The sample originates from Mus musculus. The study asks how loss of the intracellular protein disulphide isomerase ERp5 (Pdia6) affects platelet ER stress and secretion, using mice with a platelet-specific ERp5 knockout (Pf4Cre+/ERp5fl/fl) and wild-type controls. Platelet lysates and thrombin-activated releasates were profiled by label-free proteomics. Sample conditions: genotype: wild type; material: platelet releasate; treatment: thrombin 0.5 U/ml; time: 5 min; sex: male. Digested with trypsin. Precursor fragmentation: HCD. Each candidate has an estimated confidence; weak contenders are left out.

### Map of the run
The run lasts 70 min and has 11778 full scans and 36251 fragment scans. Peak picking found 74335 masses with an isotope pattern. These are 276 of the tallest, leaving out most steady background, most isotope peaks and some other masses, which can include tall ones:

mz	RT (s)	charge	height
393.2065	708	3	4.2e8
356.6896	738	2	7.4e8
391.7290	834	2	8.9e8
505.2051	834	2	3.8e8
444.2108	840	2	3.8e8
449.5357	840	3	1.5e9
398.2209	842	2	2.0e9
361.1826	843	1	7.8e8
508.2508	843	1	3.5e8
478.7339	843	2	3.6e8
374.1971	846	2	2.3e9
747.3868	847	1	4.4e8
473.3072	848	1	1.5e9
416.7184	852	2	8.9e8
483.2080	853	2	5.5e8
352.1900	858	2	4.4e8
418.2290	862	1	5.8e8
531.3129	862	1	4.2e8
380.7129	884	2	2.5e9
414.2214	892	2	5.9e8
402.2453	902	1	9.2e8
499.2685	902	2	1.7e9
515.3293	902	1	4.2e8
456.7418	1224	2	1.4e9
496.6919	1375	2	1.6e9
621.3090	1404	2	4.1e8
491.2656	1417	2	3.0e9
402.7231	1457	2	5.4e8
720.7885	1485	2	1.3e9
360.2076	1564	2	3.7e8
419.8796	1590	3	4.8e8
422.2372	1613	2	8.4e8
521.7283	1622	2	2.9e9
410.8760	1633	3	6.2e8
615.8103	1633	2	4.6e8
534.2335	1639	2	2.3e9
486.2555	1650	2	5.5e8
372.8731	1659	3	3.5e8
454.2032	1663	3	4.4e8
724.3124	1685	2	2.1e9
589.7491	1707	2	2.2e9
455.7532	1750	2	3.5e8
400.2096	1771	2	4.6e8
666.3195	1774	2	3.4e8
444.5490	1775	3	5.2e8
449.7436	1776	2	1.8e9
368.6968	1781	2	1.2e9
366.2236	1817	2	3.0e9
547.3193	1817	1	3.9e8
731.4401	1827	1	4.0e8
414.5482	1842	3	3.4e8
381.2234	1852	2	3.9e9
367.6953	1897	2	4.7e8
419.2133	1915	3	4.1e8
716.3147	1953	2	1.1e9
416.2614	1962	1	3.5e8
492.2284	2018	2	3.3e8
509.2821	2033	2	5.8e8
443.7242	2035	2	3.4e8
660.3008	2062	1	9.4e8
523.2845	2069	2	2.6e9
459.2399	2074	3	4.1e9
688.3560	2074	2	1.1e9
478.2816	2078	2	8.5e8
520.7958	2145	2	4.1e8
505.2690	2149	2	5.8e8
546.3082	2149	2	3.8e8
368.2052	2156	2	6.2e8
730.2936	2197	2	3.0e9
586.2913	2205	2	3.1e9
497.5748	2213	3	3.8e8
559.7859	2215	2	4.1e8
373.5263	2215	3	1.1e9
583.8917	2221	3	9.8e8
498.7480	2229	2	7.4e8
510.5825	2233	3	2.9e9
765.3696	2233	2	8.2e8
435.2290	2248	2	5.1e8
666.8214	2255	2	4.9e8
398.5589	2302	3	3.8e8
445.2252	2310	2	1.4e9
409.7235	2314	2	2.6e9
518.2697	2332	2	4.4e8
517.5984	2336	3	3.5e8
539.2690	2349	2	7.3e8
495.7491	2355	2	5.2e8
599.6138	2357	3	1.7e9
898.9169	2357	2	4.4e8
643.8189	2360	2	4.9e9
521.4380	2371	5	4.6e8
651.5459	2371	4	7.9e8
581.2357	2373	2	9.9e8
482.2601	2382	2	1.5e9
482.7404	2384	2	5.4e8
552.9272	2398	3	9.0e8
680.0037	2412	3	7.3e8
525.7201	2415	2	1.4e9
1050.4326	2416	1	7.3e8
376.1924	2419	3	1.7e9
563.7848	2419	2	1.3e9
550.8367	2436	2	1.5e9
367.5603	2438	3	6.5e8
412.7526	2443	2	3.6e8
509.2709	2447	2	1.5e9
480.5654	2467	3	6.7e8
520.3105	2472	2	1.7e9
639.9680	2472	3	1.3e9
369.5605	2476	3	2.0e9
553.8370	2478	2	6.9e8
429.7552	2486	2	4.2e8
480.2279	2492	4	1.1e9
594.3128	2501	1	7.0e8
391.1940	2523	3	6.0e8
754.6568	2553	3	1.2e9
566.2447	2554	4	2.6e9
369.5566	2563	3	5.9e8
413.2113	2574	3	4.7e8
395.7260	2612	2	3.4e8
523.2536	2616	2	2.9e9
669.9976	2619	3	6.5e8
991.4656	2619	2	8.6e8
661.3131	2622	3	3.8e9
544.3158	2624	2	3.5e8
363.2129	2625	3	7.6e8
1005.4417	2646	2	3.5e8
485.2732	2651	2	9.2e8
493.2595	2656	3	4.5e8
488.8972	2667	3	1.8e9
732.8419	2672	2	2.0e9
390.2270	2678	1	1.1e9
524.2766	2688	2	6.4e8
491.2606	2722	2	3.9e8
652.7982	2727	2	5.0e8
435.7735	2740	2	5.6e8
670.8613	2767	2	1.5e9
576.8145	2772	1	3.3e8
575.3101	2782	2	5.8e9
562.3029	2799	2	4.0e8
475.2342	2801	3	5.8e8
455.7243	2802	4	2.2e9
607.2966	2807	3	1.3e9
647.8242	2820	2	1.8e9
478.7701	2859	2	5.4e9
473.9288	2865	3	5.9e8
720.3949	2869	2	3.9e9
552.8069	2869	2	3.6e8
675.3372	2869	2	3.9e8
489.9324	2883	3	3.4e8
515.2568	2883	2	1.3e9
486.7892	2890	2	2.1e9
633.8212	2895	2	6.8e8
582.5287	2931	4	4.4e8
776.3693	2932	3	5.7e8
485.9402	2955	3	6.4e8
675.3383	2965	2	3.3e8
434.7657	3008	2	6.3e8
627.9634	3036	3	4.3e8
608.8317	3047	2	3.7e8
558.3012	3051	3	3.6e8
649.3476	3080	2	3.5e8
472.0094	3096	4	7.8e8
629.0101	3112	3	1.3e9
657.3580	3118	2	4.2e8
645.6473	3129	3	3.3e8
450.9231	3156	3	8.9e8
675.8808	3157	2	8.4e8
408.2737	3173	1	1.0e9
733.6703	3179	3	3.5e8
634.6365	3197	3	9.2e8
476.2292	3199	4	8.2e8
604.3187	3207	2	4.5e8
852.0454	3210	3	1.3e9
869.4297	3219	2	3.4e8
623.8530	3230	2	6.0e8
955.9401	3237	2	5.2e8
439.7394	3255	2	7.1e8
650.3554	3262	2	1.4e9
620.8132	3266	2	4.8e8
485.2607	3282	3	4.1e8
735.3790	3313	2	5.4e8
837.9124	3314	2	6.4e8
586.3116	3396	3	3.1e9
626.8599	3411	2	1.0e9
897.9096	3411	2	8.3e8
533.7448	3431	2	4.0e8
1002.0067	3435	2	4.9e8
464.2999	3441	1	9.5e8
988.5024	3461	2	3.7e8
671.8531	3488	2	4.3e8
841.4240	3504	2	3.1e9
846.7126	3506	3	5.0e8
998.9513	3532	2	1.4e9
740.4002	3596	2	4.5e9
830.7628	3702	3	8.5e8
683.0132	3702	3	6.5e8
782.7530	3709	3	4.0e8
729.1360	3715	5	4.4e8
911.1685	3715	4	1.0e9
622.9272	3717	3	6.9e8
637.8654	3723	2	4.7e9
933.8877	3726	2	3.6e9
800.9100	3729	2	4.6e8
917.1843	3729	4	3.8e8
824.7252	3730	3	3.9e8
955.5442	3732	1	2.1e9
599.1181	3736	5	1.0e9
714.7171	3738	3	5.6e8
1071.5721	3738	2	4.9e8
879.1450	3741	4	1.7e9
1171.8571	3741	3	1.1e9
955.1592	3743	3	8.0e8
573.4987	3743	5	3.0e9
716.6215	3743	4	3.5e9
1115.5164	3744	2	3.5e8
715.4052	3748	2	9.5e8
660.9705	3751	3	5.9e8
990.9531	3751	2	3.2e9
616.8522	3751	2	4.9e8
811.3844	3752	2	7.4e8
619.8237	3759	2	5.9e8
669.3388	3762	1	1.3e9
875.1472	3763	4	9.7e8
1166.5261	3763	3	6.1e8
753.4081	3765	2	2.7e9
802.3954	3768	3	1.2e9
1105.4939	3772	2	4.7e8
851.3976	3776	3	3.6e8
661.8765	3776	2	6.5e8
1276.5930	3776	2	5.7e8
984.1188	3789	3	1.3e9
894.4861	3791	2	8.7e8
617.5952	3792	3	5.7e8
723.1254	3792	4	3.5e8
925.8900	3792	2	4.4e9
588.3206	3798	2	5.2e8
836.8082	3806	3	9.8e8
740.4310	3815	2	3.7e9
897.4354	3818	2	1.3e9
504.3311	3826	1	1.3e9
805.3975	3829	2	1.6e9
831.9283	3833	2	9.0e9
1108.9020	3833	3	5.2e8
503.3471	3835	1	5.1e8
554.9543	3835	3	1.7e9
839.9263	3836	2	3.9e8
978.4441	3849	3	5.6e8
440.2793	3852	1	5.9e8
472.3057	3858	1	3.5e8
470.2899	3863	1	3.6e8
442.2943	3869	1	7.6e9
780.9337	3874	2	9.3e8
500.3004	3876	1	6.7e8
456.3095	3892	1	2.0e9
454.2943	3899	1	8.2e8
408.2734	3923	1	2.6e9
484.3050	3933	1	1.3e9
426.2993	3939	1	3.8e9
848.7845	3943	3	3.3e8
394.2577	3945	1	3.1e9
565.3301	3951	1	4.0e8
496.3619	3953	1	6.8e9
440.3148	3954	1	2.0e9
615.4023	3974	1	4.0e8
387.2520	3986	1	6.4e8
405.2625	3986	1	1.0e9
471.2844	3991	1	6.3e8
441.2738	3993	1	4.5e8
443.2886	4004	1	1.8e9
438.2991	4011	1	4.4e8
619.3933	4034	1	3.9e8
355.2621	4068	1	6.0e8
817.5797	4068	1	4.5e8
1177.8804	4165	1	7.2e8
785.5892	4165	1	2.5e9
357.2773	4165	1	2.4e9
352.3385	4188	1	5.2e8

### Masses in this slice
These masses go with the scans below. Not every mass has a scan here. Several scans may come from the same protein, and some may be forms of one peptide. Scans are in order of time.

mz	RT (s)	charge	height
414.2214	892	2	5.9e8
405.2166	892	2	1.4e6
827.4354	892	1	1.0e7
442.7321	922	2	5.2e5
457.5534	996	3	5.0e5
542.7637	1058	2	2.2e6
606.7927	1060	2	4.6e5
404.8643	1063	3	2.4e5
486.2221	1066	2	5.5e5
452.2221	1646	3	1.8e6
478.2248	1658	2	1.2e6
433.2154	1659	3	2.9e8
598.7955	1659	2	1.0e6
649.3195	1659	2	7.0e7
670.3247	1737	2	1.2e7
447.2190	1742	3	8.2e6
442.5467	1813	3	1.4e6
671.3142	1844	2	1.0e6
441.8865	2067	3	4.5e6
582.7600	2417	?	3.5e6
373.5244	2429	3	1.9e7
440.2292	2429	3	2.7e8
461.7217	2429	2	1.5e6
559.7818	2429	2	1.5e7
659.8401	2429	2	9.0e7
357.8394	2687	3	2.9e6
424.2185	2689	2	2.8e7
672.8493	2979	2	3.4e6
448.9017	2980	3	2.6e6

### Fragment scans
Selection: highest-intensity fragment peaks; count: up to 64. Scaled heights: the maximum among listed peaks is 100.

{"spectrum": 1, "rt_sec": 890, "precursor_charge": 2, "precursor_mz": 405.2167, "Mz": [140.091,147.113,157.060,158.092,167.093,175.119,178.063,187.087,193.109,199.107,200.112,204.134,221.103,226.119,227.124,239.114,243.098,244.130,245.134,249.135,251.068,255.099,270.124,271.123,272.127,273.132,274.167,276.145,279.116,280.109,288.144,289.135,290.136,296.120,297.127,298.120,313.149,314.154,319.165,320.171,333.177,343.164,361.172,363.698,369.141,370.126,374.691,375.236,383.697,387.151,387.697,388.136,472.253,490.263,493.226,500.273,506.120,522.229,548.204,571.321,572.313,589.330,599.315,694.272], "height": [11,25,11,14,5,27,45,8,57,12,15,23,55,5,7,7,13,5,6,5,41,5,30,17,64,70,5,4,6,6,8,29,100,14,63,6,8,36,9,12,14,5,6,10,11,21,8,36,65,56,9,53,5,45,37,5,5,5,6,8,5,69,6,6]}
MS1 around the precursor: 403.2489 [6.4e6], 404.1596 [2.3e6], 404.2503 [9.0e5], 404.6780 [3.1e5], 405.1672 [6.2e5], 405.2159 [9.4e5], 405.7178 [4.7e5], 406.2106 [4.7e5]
Rank 1: T[-18.0106]HVDSLR
Posterior probability: 90%
Source protein: Apolipoprotein A-I (Apoa1, Q00623)
Fragment annotation:
y1-17: 158.092
y1: 175.119
a2: 193.109
b2: 221.103
b3: 320.171
y6^2: 363.698
y3: 375.236
y4-18: 472.253
y4: 490.263
b5: 522.229
y5-18: 571.321
y5: 589.330

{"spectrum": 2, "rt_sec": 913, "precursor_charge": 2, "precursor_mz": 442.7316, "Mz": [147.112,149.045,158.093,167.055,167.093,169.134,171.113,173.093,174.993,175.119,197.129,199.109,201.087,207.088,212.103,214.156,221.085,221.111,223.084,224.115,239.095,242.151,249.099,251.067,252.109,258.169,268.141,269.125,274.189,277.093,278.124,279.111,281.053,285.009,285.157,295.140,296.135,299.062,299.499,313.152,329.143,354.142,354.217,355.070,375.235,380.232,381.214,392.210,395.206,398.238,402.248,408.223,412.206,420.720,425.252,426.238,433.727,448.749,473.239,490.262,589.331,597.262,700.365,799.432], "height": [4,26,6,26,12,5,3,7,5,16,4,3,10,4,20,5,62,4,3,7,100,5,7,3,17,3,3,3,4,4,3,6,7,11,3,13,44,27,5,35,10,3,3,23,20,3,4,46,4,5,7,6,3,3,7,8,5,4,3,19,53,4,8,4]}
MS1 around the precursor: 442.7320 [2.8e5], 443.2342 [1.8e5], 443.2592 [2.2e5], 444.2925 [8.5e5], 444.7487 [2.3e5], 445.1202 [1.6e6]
Against scan 1, this peptide measures about 75.03 Da heavier. The peaks in common include that scan's y1, y3, y4 and y5. Moved by the same mass: scan 1's b2 to 296.135, b3 to 395.206, b5 to 597.262.
Rank 1: TH[+57.0215]VDSLR
Posterior probability: 75%
Source protein: Apolipoprotein A-I (Apoa1, Q00623), if the peptide is right
Fragment annotation:
y1-17: 158.093
y1: 175.119
a2: 268.141
b2-18: 278.124
b2: 296.135
y3: 375.235
y6^2: 392.210
b3: 395.206
p-18^2: 433.727
y4-17: 473.239
y4: 490.262
y5: 589.331
b5: 597.262

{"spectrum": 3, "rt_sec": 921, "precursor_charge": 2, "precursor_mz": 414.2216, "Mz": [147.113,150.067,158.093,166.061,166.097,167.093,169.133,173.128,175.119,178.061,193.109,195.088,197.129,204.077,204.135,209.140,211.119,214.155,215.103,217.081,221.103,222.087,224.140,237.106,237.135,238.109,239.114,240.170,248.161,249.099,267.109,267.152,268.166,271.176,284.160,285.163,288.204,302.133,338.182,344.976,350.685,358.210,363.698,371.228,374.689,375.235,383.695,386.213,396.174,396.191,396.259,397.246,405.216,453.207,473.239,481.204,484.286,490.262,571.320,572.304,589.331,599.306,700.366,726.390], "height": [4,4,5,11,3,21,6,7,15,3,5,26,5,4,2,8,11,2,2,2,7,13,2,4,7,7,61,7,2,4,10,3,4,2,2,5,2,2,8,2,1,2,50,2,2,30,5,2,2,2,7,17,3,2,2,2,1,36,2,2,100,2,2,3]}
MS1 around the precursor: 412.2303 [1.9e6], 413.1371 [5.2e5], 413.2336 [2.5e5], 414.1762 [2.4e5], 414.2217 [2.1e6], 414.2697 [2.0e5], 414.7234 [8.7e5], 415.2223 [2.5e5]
Against scan 1, the neutral mass is about 18.01 Da heavier. The peaks in common include scan 1's y1, y3, y4, y5 and y6^2. Shifted by that mass: that scan's b2 to 239.114, b3 to 338.182.
Rank 1: THVDSLR
Posterior probability: 99%
Source protein: Apolipoprotein A-I (Apoa1, Q00623)
Fragment annotation:
y1-17: 158.093
y1: 175.119
internal-HV-28: 209.140
a2: 211.119
internal-VD: 215.103
b2-18: 221.103
internal-HV: 237.135
b2: 239.114
y2-17: 271.176
y2: 288.204
internal-VDS: 302.133
b3: 338.182
y3-17: 358.210
y6^2: 363.698
y3: 375.235
p-18^2: 405.216
b4: 453.207
y4-17: 473.239
y4: 490.262
y5-18: 571.320
y5-17: 572.304
y5: 589.331
y6: 726.390

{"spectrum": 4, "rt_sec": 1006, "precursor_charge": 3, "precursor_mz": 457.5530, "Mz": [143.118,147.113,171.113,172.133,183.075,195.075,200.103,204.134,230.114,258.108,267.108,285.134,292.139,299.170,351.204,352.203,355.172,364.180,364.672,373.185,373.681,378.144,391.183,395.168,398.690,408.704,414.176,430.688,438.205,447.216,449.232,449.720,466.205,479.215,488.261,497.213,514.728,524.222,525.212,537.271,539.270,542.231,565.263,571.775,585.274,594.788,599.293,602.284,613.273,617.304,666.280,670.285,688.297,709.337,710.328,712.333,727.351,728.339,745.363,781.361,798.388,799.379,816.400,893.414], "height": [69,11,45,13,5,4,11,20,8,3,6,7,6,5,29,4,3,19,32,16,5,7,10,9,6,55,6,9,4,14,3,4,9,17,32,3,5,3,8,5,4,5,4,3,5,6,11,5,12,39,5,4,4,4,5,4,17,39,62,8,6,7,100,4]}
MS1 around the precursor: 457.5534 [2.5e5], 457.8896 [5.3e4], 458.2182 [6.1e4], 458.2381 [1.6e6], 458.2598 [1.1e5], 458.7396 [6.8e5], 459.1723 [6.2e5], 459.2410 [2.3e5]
Rank 1: TQLAPH[+57.0215]SEQM[+15.9949]R
Posterior probability: 40%
Source protein: Apolipoprotein A-I (Apoa1, Q00623), if the peptide is right
Fragment annotation:
b2: 230.114
y6-64^2: 398.690
y6^2: 430.688
y7-64^2: 447.216
y7^2: 479.215
y8^2: 514.728

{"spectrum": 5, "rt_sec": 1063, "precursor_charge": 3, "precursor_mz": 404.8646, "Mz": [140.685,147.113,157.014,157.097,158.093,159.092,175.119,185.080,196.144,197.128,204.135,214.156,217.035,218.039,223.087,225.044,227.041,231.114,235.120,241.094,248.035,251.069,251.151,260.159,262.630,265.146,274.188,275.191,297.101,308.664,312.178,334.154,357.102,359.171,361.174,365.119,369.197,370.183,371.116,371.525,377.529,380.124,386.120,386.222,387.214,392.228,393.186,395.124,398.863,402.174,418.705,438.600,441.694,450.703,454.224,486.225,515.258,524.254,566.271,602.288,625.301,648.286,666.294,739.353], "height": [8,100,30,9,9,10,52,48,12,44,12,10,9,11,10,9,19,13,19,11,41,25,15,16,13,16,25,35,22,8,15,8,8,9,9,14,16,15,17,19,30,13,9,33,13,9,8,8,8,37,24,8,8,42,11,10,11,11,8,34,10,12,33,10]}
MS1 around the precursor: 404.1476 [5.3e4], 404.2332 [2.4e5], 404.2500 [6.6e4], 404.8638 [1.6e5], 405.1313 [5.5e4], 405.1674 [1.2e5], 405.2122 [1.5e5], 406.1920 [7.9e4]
Rank 1: QLAPHSEQM[+15.9949]R
Posterior probability: 99%
Source protein: Apolipoprotein A-I (Apoa1, Q00623)
Fragment annotation:
y1-17: 158.093
y1: 175.119
a2: 214.156
b5-18^2: 265.146
b6-18^2: 308.664
b4-18: 392.228
internal-APHS: 393.186
p-18^3: 398.863
y6^2: 402.174
y7-64^2: 418.705
y7-18^2: 441.694
y7^2: 450.703
y8-64^2: 454.224
y8^2: 486.225
y4-64: 515.258
y5-64: 602.288
y5-18: 648.286
y5: 666.294
y6-64: 739.353

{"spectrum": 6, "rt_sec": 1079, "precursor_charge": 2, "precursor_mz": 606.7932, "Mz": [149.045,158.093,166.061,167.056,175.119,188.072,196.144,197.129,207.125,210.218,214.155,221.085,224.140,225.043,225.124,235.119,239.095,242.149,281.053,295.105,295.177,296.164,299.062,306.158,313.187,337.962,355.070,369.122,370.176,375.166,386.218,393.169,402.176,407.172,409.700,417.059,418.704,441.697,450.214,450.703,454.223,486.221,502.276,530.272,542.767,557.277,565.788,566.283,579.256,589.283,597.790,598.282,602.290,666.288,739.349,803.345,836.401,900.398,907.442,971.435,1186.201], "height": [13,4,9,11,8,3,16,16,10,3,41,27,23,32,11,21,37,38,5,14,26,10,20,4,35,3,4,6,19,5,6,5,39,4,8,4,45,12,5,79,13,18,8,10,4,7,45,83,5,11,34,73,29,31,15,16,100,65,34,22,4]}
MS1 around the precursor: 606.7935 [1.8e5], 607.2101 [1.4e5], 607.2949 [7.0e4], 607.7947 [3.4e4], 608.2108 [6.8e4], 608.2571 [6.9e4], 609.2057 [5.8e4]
Same neutral mass as scan 5, in a different charge state and at about the same time. Shared peaks include scan 5's y1, y5, y6^2, y7^2 and y8^2.
Rank 1: QLAPHSEQM[+15.9949]R
Posterior probability: 99%
Source protein: Apolipoprotein A-I (Apoa1, Q00623)
Fragment annotation:
y1-17: 158.093
y1: 175.119
internal-PH-28: 207.125
a2: 214.155
b2-18: 224.140
b2-17: 225.124
internal-PH: 235.119
b2: 242.149
b3-18: 295.177
b3-17: 296.164
internal-APH: 306.158
b3: 313.187
y6-64^2: 370.176
y6-18^2: 393.169
y6^2: 402.176
y7-64^2: 418.704
y7-18^2: 441.697
y3: 450.214
y7^2: 450.703
y8-64^2: 454.223
y8^2: 486.221
b5-17: 530.272
y9^2: 542.767
y4: 579.256
p-18^2: 597.790
p-17^2: 598.282
y5-64: 602.290
y5: 666.288
y6-64: 739.349
y6: 803.345
y7-64: 836.401
y7: 900.398
y8-64: 907.442
y8: 971.435

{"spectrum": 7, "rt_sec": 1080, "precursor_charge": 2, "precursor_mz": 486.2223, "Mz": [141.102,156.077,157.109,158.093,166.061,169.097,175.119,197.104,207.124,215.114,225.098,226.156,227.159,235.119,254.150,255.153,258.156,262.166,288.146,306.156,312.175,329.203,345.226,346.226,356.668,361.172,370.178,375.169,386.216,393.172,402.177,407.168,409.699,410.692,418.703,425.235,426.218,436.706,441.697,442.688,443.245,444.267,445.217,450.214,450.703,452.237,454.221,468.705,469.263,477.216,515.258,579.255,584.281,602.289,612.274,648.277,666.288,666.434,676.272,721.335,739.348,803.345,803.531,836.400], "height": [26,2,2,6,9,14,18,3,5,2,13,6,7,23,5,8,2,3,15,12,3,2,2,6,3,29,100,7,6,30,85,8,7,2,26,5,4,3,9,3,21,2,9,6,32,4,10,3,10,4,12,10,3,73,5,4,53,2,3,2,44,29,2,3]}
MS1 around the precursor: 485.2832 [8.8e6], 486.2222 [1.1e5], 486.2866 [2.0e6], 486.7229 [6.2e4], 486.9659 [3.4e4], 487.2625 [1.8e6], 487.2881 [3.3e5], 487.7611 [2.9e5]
Relative to scan 6, the neutral mass is about 241.14 Da lighter. The peaks in common include scan 6's y1, y3, y4, y5, y6, y6^2 and y7^2.
Rank 1: APHSEQM[+15.9949]R
Posterior probability: 99%
Source protein: Apolipoprotein A-I (Apoa1, Q00623)
Fragment annotation:
a2: 141.102
y1-18: 157.109
y1-17: 158.093
b2: 169.097
y1: 175.119
internal-HS-28: 197.104
internal-PH-28: 207.124
internal-HS: 225.098
internal-PH: 235.119
y2-64: 258.156
b3-18: 288.146
b3: 306.156
y6-64^2: 370.178
y3-64: 386.216
y6-18^2: 393.172
y6^2: 402.177
y7-64^2: 418.703
y7-18^2: 441.697
y3: 450.214
y7^2: 450.703
p-64^2: 454.221
p-18^2: 477.216
y4-64: 515.258
y4: 579.255
y5-64: 602.289
y5-18: 648.277
y5: 666.288
y6-64: 739.348
y6: 803.345
y7-64: 836.400

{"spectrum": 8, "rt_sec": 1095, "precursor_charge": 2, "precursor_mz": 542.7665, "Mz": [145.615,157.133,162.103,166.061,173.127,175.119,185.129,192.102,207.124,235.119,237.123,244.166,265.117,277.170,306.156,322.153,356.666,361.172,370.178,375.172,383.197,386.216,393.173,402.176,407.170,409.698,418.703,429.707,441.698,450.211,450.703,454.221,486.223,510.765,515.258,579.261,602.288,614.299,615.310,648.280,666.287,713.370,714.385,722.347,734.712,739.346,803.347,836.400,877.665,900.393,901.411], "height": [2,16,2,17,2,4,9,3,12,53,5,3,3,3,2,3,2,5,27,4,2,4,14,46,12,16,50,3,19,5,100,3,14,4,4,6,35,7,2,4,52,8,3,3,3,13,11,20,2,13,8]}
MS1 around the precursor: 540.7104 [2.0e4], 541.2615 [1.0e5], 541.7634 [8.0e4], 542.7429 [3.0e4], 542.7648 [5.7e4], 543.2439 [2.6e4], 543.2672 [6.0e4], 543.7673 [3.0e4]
Against scan 7, the neutral mass is about 113.09 Da heavier. Recurring here: scan 7's y1, y3, y4, y5, y6, y6^2 and y7^2.
Rank 1: LAPHSEQM[+15.9949]R
Posterior probability: 90%
Source protein: Apolipoprotein A-I (Apoa1, Q00623)
Fragment annotation:
a2: 157.133
y1: 175.119
b2: 185.129
internal-PH-28: 207.124
internal-PH: 235.119
internal-APH: 306.156
y2: 322.153
y6-64^2: 370.178
y3-64: 386.216
y6-18^2: 393.173
y6^2: 402.176
y7-64^2: 418.703
y7-18^2: 441.698
y3: 450.211
y7^2: 450.703
y8-64^2: 454.221
y8^2: 486.223
p-64^2: 510.765
y4-64: 515.258
y4: 579.261
y5-64: 602.288
y5-18: 648.280
y5: 666.287
y6-64: 739.346
y6: 803.347
y7-64: 836.400
y7: 900.393

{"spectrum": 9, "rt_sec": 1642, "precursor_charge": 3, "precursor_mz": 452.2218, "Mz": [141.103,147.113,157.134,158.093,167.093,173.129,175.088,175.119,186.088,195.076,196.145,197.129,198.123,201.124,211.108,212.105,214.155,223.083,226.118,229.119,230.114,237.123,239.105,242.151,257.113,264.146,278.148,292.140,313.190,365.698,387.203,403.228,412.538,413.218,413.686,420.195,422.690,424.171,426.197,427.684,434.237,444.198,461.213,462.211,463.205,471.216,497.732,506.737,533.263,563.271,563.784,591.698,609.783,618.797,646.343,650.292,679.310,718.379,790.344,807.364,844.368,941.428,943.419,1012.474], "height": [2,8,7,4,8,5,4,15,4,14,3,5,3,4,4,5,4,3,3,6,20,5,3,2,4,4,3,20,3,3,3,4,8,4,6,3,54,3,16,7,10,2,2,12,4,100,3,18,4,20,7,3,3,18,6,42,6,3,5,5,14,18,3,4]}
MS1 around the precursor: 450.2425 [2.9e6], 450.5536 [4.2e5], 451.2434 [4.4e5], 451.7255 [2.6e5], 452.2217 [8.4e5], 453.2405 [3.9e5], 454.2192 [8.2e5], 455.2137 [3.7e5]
Rank 1: TQLAPH[+57.0215]SEQMR
Posterior probability: 90%
Source protein: Apolipoprotein A-I (Apoa1, Q00623)
Fragment annotation:
y1-17: 158.093
y1: 175.119
b2-18: 212.105
internal-QL-28: 214.155
b2: 230.114
internal-QL: 242.151
internal-PH[+57.0215]-28: 264.146
internal-PH[+57.0215]: 292.140
y6-18^2: 413.686
y6^2: 422.690
y7-18^2: 462.211
y7^2: 471.216
y8-18^2: 497.732
y8^2: 506.737
y10-17^2: 618.797
y5: 650.292
y6: 844.368
y7: 941.428
y8: 1012.474

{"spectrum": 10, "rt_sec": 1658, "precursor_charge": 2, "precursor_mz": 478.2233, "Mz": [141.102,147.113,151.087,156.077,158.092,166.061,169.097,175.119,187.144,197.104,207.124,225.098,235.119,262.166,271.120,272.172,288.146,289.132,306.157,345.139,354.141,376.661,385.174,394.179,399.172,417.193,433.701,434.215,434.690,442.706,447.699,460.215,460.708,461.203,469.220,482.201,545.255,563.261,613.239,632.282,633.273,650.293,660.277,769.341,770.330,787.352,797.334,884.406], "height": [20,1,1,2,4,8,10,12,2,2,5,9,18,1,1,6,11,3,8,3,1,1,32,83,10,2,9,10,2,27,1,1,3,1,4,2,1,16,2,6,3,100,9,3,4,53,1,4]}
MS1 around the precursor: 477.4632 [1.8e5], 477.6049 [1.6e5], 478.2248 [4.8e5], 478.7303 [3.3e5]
Relative to scan 7, this peptide measures about 16.00 Da lighter. The peaks in common include scan 7's b2, b3 and y1. Moved by the same mass, divided by the ion's charge: that scan's y3 to 434.215, y4 to 563.261, y6 to 787.352, y6^2 to 394.179, y7^2 to 442.706.
Rank 1: APHSEQMR
Posterior probability: 99%
Source protein: Apolipoprotein A-I (Apoa1, Q00623)
Fragment annotation:
a2: 141.102
b2-18: 151.087
y1-17: 158.092
b2: 169.097
y1: 175.119
internal-HS-28: 197.104
internal-PH-28: 207.124
internal-HS: 225.098
internal-PH: 235.119
b3-18: 288.146
y2-17: 289.132
b3: 306.157
internal-SEQ: 345.139
internal-HSE: 354.141
y6-18^2: 385.174
y6^2: 394.179
y3-17: 417.193
y7-18^2: 433.701
y3: 434.215
y7^2: 442.706
p-18^2: 469.220
internal-HSEQ: 482.201
y4-18: 545.255
y4: 563.261
b6-18: 632.282
b6: 650.293
y6-18: 769.341
y6-17: 770.330
y6: 787.352
y7: 884.406

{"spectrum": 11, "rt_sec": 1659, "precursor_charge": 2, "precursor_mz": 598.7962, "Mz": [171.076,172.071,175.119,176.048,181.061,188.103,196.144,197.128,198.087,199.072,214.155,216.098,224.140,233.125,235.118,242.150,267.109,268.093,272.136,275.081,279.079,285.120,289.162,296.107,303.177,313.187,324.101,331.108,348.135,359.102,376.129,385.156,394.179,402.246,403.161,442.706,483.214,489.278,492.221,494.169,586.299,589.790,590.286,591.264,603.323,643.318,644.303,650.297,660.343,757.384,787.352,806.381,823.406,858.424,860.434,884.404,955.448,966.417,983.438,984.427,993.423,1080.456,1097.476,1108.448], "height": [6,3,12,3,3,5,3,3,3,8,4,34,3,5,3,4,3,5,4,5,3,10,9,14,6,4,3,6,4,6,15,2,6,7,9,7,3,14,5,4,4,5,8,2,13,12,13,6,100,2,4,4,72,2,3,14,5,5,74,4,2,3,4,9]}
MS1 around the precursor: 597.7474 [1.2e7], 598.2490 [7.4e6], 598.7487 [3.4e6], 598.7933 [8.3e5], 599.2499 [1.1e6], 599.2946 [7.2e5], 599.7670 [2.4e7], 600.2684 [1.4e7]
Compared with scan 6, this peptide measures about 15.99 Da lighter. The peaks in common include scan 6's b2, b3 and y1. Shifted by that mass, divided by the ion's charge: scan 6's y5 to 650.297, y6 to 787.352, y6^2 to 394.179, y7 to 884.404, y7^2 to 442.706.
Rank 1: QLAPHSEQMR
Posterior probability: 75%
Source protein: Apolipoprotein A-I (Apoa1, Q00623), if the peptide is right
Fragment annotation:
y1: 175.119
a2: 214.155
b2-18: 224.140
b2: 242.150
b3: 313.187
y6^2: 394.179
y7^2: 442.706
p-18^2: 589.790
p-17^2: 590.286
y5: 650.297
y6: 787.352
y7: 884.404
y8: 955.448

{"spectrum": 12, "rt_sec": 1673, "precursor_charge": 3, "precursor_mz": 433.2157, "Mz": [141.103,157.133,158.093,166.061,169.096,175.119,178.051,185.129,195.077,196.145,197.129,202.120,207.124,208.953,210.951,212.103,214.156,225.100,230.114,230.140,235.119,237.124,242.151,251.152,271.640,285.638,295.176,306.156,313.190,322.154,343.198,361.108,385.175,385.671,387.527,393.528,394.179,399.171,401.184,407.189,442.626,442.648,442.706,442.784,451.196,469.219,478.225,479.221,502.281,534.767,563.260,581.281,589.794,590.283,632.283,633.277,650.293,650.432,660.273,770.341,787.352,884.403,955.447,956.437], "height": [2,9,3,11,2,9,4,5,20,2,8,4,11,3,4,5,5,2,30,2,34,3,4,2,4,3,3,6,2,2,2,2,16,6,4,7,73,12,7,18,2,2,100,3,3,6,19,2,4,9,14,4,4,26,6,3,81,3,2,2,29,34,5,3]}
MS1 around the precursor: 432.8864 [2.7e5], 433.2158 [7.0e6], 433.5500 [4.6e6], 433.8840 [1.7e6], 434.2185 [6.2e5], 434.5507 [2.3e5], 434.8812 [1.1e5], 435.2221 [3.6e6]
Relative to scan 9, this peptide measures about 57.02 Da lighter. The peaks in common include scan 9's b2, y1 and y5. Shifted by that mass, divided by the ion's charge: that scan's y6 to 787.352, y6^2 to 394.179, y7 to 884.403, y7^2 to 442.706, y8 to 955.447.
Rank 1: TQLAPHSEQMR
Posterior probability: 99%
Source protein: Apolipoprotein A-I (Apoa1, Q00623)
Fragment annotation:
internal-AP-28: 141.103
internal-LA-28: 157.133
y1-17: 158.093
internal-AP: 169.096
y1: 175.119
internal-LA: 185.129
a2: 202.120
internal-PH-28: 207.124
b2-18: 212.103
internal-QL-28: 214.156
internal-HS: 225.100
b2: 230.114
internal-PH: 235.119
internal-QL: 242.151
y2: 306.156
internal-QLA: 313.190
b3: 343.198
y6-18^2: 385.175
y6^2: 394.179
y7^2: 442.706
internal-PHSE: 451.196
y8-18^2: 469.219
y8^2: 478.225
y9^2: 534.767
y4: 563.260
y10-18^2: 589.794
y10-17^2: 590.283
y5-18: 632.283
y5: 650.293
y6: 787.352
y7: 884.403
y8: 955.447

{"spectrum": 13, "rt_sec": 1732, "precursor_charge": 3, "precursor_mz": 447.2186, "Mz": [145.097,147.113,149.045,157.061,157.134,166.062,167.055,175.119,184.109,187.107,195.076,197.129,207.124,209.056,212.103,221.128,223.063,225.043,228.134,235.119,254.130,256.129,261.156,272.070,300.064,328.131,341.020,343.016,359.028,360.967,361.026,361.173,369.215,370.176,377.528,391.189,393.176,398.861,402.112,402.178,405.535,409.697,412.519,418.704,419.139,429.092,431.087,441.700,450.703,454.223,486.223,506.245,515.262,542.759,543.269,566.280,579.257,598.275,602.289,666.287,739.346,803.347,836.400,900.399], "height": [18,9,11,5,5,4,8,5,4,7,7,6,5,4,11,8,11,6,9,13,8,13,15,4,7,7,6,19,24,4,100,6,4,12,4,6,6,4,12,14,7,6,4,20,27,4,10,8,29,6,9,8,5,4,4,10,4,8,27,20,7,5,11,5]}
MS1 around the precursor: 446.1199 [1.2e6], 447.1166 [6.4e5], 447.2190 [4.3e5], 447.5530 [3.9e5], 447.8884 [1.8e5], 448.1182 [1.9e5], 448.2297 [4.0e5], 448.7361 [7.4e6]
Compared with scan 5, this peptide measures about 127.06 Da heavier. Recurring here: scan 5's y1, y5, y6^2, y7^2 and y8^2.
Rank 1: [+26.0157]-TQLAPHSEQM[+15.9949]R
Posterior probability: 85%
Source protein: Apolipoprotein A-I (Apoa1, Q00623)
Fragment annotation:
y1: 175.119
a2: 228.134
b2: 256.129
b3: 369.215
y6-64^2: 370.176
y6-18^2: 393.176
y6^2: 402.178
y7-64^2: 418.704
y7-18^2: 441.700
y7^2: 450.703
y8-64^2: 454.223
y8^2: 486.223
y9^2: 542.759
y4: 579.257
y10-17^2: 598.275
y5-64: 602.289
y5: 666.287
y6-64: 739.346
y6: 803.347
y7-64: 836.400
y7: 900.399

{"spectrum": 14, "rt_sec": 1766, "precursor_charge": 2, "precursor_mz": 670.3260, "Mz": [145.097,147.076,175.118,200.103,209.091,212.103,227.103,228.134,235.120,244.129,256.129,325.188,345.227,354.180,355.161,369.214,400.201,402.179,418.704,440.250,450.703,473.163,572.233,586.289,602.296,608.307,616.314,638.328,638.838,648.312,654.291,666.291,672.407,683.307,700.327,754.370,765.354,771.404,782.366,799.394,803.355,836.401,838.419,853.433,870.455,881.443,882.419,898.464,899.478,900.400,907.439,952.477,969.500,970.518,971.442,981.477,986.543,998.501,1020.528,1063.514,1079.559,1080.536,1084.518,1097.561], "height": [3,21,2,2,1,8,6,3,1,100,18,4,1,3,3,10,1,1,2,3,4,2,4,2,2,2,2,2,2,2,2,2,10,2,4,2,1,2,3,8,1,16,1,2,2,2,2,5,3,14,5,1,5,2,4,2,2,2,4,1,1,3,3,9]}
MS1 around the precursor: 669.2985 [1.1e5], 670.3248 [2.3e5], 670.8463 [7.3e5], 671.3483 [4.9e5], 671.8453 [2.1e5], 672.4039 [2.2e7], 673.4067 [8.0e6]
Same neutral mass as scan 13, at another charge. Recurring here: that scan's b2, b3, y1, y5, y6, y6^2, y7 and y7^2.
Rank 1: [+26.0157]-TQLAPHSEQM[+15.9949]R
Posterior probability: 85%
Source protein: Apolipoprotein A-I (Apoa1, Q00623)
Fragment annotation:
y1: 175.118
a2: 228.134
b2: 256.129
b3: 369.214
y6^2: 402.179
y7-64^2: 418.704
b4: 440.250
y7^2: 450.703
p-64^2: 638.328
y5: 666.291
y6: 803.355
y7-64: 836.401
y7: 900.400
y8-64: 907.439
y8: 971.442
y9-64: 1020.528
y9: 1084.518

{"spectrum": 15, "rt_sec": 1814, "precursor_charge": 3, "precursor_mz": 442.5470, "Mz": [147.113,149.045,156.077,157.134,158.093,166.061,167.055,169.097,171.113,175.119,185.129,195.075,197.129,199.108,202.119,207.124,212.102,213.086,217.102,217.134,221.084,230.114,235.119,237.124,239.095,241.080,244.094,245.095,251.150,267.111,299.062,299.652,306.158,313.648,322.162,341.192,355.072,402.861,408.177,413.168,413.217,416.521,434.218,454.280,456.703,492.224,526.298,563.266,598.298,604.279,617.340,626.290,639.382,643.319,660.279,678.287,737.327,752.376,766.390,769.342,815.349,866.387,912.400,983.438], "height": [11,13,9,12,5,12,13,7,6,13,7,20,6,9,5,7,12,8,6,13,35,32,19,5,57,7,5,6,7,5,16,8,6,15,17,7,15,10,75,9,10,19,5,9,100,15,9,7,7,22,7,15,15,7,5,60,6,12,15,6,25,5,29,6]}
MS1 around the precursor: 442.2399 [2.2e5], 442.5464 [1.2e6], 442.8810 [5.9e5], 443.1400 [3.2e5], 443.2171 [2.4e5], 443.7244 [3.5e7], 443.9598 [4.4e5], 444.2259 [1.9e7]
Compared with scan 12, the neutral mass is about 27.99 Da heavier. Recurring here: that scan's b2, y1, y2 and y4. Shifted by that mass, divided by the ion's charge: that scan's y5 to 678.287, y6 to 815.349, y6^2 to 408.177, y7 to 912.400, y7^2 to 456.703.
Rank 1: TQLAPHS[+27.9949]EQMR
Posterior probability: 90%
Source protein: Apolipoprotein A-I (Apoa1, Q00623)
Fragment annotation:
internal-LA-28: 157.134
y1-17: 158.093
internal-AP: 169.097
y1: 175.119
internal-LA: 185.129
a2: 202.119
internal-PH-28: 207.124
b2-18: 212.102
b2-17: 213.086
b2: 230.114
internal-PH: 235.119
y2: 306.158
y6^2: 408.177
y3: 434.218
y7^2: 456.703
y8^2: 492.224
y4: 563.266
y10-17^2: 604.279
y5-18: 660.279
y5: 678.287
y6: 815.349
y7: 912.400
y8: 983.438

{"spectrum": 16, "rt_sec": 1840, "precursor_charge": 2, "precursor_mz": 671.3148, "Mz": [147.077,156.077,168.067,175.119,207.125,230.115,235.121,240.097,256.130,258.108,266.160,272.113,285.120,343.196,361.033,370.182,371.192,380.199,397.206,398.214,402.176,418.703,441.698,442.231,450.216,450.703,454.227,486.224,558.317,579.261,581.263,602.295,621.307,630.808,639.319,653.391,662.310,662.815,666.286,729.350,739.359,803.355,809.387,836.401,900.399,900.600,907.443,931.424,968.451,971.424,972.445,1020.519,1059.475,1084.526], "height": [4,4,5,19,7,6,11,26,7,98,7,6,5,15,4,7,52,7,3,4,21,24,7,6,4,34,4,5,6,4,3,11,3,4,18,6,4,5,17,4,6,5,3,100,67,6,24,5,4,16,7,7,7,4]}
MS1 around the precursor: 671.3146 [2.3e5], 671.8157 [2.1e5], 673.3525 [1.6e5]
Compared with scan 15, this peptide measures about 16.00 Da heavier. Shared peaks include that scan's y1. Shifted by that mass: scan 15's y3 to 450.216, y4 to 579.261.
Rank 1: [+27.9949]-TQLAPHSEQM[+15.9949]R
Posterior probability: 85%
Source protein: Apolipoprotein A-I (Apoa1, Q00623)
Fragment annotation:
y1: 175.119
internal-PH-28: 207.125
a2: 230.115
internal-PH: 235.121
b2-18: 240.097
b2: 258.108
a3: 343.196
b3: 371.192
y6^2: 402.176
y7-64^2: 418.703
y7-18^2: 441.698
b4: 442.231
y3: 450.216
y7^2: 450.703
y8^2: 486.224
y4: 579.261
p-64^2: 639.319
p-18^2: 662.310
p-18^2 M+1: 662.815
y5: 666.286
y6: 803.355
y7-64: 836.401
y7: 900.399
y8-64: 907.443
y8: 971.424
y9-64: 1020.519
y9: 1084.526

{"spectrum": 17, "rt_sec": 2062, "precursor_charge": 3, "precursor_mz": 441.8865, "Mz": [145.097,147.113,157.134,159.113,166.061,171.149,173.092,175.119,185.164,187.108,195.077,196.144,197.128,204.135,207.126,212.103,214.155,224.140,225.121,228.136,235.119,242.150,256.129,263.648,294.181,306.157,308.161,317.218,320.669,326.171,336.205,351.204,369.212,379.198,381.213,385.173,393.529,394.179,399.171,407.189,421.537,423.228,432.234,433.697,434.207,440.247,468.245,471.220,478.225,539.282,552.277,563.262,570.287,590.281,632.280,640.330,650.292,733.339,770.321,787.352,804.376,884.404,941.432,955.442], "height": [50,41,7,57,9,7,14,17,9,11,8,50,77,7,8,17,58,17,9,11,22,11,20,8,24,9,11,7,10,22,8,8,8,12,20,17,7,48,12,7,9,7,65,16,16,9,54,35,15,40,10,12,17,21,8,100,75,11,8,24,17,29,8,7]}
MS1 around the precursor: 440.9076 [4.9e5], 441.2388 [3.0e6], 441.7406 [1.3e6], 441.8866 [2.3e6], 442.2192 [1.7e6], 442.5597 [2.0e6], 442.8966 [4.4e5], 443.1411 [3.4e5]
Compared with scan 13, this peptide measures about 16.00 Da lighter. Recurring here: scan 13's b2, b3 and y1. Moved by the same mass, divided by the ion's charge: scan 13's y4 to 563.262, y5 to 650.292, y6 to 787.352, y6^2 to 394.179, y7 to 884.404.
Rank 1: [+26.0157]-TQLAPHSEQMR
Posterior probability: 80%
Source protein: Apolipoprotein A-I (Apoa1, Q00623), if the peptide is right
Fragment annotation:
y1: 175.119
a2: 228.136
b2: 256.129
y2: 306.157
b3-18: 351.204
b3: 369.212
y6-18^2: 385.173
y6^2: 394.179
y7-18^2: 433.697
b4: 440.247
y8^2: 478.225
y4: 563.262
y10-17^2: 590.281
y5-18: 632.280
y5: 650.292
y6-17: 770.321
y6: 787.352
y7: 884.404
y8: 955.442

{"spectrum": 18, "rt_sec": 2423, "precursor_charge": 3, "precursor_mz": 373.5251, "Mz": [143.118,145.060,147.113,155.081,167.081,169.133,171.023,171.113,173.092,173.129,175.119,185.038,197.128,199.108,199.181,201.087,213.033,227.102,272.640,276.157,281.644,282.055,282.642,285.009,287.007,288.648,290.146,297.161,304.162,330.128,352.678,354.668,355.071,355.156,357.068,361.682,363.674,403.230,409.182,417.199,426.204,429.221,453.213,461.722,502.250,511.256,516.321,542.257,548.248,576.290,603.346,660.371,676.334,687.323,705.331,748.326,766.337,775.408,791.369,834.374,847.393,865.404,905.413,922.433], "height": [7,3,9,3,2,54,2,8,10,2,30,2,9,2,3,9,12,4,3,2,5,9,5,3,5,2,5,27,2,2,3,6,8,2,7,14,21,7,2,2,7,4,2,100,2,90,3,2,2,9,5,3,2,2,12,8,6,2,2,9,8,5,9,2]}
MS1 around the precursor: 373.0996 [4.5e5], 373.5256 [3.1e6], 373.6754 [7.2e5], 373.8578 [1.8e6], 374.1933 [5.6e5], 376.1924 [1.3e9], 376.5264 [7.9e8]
Rank 1: PVAEEFRDR
Posterior probability: 99%
Source protein: Apolipoprotein A-I (Apoa1, Q00623)
Fragment annotation:
internal-VA-28: 143.118
a2: 169.133
internal-VA: 171.113
internal-AE-28: 173.092
y1: 175.119
b2: 197.128
internal-AE: 201.087
y4-17^2: 288.648
y2: 290.146
y4^2: 297.161
internal-AEE: 330.128
y5-18^2: 352.678
y5^2: 361.682
y6-18^2: 417.199
y6^2: 426.204
y3-17: 429.221
y7-17^2: 453.213
y7^2: 461.722
y8-18^2: 502.250
y8^2: 511.256
internal-EFRD: 548.248
y4-17: 576.290
y5-17: 705.331
y6-17: 834.374
y7-17: 905.413
y7: 922.433

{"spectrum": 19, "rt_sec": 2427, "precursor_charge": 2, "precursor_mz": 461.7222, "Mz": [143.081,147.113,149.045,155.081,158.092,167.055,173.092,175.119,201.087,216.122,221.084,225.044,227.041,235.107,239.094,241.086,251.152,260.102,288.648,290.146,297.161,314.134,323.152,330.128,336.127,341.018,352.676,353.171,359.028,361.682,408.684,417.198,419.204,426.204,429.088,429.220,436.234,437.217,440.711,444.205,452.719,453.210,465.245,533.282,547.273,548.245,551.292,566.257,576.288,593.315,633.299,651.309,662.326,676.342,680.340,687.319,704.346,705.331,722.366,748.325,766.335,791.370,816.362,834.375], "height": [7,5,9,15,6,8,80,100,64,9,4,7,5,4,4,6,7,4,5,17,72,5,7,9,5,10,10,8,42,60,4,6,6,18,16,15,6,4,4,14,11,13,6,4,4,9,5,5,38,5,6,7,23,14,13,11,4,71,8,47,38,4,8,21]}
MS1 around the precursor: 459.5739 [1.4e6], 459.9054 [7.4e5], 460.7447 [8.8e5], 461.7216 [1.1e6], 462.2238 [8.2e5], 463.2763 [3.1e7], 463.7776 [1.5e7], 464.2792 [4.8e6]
Compared with scan 18, the neutral mass is about 196.12 Da lighter. The two peak together, so the shorter may have broken off the longer in the ion source. Shared peaks include scan 18's y1, y2, y4^2, y5^2 and y6^2.
Rank 1: AEEFRDR
Posterior probability: 95%
Source protein: Apolipoprotein A-I (Apoa1, Q00623)
Fragment annotation:
y1-17: 158.092
a2: 173.092
y1: 175.119
b2: 201.087
y4-17^2: 288.648
y2: 290.146
y4^2: 297.161
b3: 330.128
y5-18^2: 352.676
y5-17^2: 353.171
y5^2: 361.682
y6-18^2: 417.198
internal-FRD: 419.204
y6^2: 426.204
y3-17: 429.220
p-18^2: 452.719
p-17^2: 453.210
internal-EFRD: 548.245
y4-17: 576.288
y4: 593.315
b5: 633.299
y5-18: 704.346
y5-17: 705.331
b6: 748.325
y6-17: 834.375

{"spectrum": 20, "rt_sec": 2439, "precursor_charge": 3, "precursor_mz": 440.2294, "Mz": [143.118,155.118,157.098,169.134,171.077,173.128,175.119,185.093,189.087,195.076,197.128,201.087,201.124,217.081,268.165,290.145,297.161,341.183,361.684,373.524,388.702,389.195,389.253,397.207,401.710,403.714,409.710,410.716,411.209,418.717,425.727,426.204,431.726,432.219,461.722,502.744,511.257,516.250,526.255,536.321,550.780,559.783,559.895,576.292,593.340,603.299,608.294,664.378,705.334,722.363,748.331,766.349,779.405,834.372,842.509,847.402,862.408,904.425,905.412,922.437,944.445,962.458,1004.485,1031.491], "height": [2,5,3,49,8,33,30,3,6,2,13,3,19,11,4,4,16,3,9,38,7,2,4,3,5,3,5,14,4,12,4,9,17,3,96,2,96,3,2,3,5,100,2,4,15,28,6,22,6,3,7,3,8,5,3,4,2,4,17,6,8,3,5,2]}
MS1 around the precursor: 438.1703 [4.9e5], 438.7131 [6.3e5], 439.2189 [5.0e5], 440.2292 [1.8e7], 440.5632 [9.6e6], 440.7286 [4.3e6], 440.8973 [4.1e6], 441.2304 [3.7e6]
Compared with scan 18, the neutral mass is about 200.11 Da heavier. The two peak together, so the shorter may have broken off the longer in the ion source. Shared peaks include scan 18's y1, y2, y4^2, y5^2, y6^2, y7, y7^2 and y8^2.
Rank 1: LSPVAEEFRDR
Posterior probability: 99%
Source protein: Apolipoprotein A-I (Apoa1, Q00623)
Fragment annotation:
internal-SP-28: 157.098
internal-PV-28: 169.134
a2: 173.128
y1: 175.119
internal-SP: 185.093
internal-PV: 197.128
internal-AE: 201.087
b2: 201.124
internal-PVA: 268.165
y2: 290.145
y4^2: 297.161
y5^2: 361.684
y9^3: 373.524
internal-PVAE: 397.207
y6^2: 426.204
y7^2: 461.722
y8-17^2: 502.744
y8^2: 511.257
y9-18^2: 550.780
y9^2: 559.783
y4-17: 576.292
y10^2: 603.299
y5-17: 705.334
y5: 722.363
y6-17: 834.372
y7-18: 904.425
y7-17: 905.412
y7: 922.437
y8-17: 1004.485

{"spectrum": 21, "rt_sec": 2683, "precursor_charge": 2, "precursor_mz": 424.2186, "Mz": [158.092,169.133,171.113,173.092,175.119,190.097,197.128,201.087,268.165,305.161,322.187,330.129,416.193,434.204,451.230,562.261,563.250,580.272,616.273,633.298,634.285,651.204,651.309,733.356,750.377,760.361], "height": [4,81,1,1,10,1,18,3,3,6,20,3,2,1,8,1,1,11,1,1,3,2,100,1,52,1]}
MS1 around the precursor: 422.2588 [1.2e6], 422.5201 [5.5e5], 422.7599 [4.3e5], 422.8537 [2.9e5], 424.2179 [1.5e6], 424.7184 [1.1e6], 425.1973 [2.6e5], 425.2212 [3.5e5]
Compared with scan 18, the neutral mass is about 271.13 Da lighter. The peaks in common include that scan's b2 and y1. Shifted by that mass: scan 18's y7 to 651.309 (y5 here).
Rank 1: PVAEEFR
Posterior probability: 99%
Source protein: Apolipoprotein A-I (Apoa1, Q00623)
Fragment annotation:
y1-17: 158.092
a2: 169.133
internal-VA: 171.113
internal-AE-28: 173.092
y1: 175.119
b2: 197.128
internal-AE: 201.087
b3: 268.165
y2-17: 305.161
y2: 322.187
internal-AEE: 330.129
y3-17: 434.204
y3: 451.230
y4-18: 562.261
y4-17: 563.250
y4: 580.272
y5-18: 633.298
y5-17: 634.285
y5: 651.309
y6-17: 733.356
y6: 750.377

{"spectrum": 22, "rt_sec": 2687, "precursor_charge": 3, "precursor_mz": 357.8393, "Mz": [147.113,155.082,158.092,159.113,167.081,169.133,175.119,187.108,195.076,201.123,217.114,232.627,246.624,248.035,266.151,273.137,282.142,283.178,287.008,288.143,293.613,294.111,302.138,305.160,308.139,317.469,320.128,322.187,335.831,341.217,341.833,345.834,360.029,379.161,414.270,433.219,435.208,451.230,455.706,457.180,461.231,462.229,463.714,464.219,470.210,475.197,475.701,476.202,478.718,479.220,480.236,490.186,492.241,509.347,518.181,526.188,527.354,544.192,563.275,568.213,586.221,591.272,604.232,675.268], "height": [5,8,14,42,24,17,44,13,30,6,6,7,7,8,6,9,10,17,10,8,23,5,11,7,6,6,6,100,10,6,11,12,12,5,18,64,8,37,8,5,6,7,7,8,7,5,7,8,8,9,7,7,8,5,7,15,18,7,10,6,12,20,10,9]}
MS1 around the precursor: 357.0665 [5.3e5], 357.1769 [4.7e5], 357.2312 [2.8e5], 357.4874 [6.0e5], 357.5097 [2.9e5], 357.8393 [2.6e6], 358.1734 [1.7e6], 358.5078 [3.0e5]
Compared with scan 21, the neutral mass is about 224.07 Da heavier. The two peak together, so the shorter may have broken off the longer in the ion source. The peaks in common include that scan's y1, y2 and y3.
Rank 1: LSPVAEEFR, carrying an aluminium ion in place of three protons (+23.958 Da) at an undetermined site
Posterior probability: 90%
Source protein: Apolipoprotein A-I (Apoa1, Q00623)
Fragment annotation:
y1-17: 158.092
y1: 175.119
b2: 201.123
y3-18^2: 217.114
y4-18^2: 293.613
y2-17: 305.160
y2: 322.187
y6-17^2: 379.161
y3-18: 433.219
y3: 451.230
y4-18: 586.221
y4: 604.232
y5: 675.268

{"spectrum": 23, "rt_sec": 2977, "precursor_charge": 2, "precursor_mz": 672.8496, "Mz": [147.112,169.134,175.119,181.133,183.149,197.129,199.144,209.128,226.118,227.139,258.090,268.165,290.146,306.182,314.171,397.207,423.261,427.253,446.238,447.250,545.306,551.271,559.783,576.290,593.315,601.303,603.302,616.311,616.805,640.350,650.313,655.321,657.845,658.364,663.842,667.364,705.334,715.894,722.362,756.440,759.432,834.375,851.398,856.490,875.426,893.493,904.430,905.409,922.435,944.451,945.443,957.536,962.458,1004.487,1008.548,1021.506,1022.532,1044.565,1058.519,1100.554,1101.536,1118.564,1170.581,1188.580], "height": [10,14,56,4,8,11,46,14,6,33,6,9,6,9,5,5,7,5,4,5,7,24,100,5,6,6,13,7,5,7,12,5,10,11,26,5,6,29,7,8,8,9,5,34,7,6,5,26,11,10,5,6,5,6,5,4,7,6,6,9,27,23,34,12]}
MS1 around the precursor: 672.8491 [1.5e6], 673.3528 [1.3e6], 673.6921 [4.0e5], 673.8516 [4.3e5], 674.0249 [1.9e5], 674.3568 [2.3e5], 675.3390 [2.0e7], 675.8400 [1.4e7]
Compared with scan 20, this peptide measures about 26.02 Da heavier. Recurring here: that scan's y1, y2, y5, y7, y9^2 and y10^2. Shifted by that mass: that scan's b2 to 227.139.
Rank 1: [+26.0157]-LSPVAEEFRDR
Posterior probability: 90%
Source protein: Apolipoprotein A-I (Apoa1, Q00623)
Fragment annotation:
internal-PV-28: 169.134
y1: 175.119
internal-PV: 197.129
a2: 199.144
b2-18: 209.128
b2: 227.139
internal-PVA: 268.165
y2: 290.146
b3-18: 306.182
internal-PVAE: 397.207
b4: 423.261
y9-17^2: 551.271
y9^2: 559.783
y4-17: 576.290
y4: 593.315
y10^2: 603.302
p-18^2: 663.842
y5-17: 705.334
y5: 722.362
y6-17: 834.375
y6: 851.398
y7-18: 904.430
y7-17: 905.409
y7: 922.435
y8-17: 1004.487
y8: 1021.506
y9-18: 1100.554
y9-17: 1101.536
y9: 1118.564
b10: 1170.581

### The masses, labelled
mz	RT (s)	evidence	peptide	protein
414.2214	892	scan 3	THVDSLR	Apoa1
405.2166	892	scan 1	T[-18.0106]HVDSLR	Apoa1
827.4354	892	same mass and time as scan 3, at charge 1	THVDSLR	Apoa1
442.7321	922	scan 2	TH[+57.0215]VDSLR (uncertain)	Apoa1, if the peptide is right
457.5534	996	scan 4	TQLAPH[+57.0215]SEQM[+15.9949]R (only a guess)	Apoa1, if the peptide is right
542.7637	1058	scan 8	LAPHSEQM[+15.9949]R	Apoa1
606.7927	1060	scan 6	QLAPHSEQM[+15.9949]R	Apoa1
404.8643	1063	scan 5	QLAPHSEQM[+15.9949]R	Apoa1
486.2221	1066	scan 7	APHSEQM[+15.9949]R	Apoa1
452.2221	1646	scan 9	TQLAPH[+57.0215]SEQMR	Apoa1
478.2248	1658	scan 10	APHSEQMR	Apoa1
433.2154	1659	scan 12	TQLAPHSEQMR	Apoa1
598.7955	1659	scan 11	QLAPHSEQMR (uncertain)	Apoa1, if the peptide is right
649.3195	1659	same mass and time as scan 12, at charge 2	TQLAPHSEQMR	Apoa1
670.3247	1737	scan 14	[+26.0157]-TQLAPHSEQM[+15.9949]R	Apoa1
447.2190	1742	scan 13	[+26.0157]-TQLAPHSEQM[+15.9949]R	Apoa1
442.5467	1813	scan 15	TQLAPHS[+27.9949]EQMR	Apoa1
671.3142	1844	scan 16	[+27.9949]-TQLAPHSEQM[+15.9949]R	Apoa1
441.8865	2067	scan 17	[+26.0157]-TQLAPHSEQMR (uncertain)	Apoa1, if the peptide is right
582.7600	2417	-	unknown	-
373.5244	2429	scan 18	PVAEEFRDR	Apoa1
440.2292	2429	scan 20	LSPVAEEFRDR	Apoa1
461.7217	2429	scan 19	AEEFRDR	Apoa1
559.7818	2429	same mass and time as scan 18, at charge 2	PVAEEFRDR	Apoa1
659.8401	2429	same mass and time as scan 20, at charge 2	LSPVAEEFRDR	Apoa1
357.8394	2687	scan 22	LSPVAEEFR and an aluminium ion in place of three protons (+23.958 Da), position not fixed by the fragments	Apoa1
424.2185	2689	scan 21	PVAEEFR	Apoa1
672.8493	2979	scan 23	[+26.0157]-LSPVAEEFRDR	Apoa1
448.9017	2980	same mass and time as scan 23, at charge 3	[+26.0157]-LSPVAEEFRDR	Apoa1

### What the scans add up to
- Scans 1, 3, 5, 6, 7, 8, 9, 10, 12, 13, 14, 15, 16, 18, 19, 20, 21, 22 and 23: 10 peptides of Apolipoprotein A-I (Apoa1, Q00623). These scans cover residues 164-174 and 177-194 of its 264 residues. Scans 2, 4, 11 and 17 may belong here too.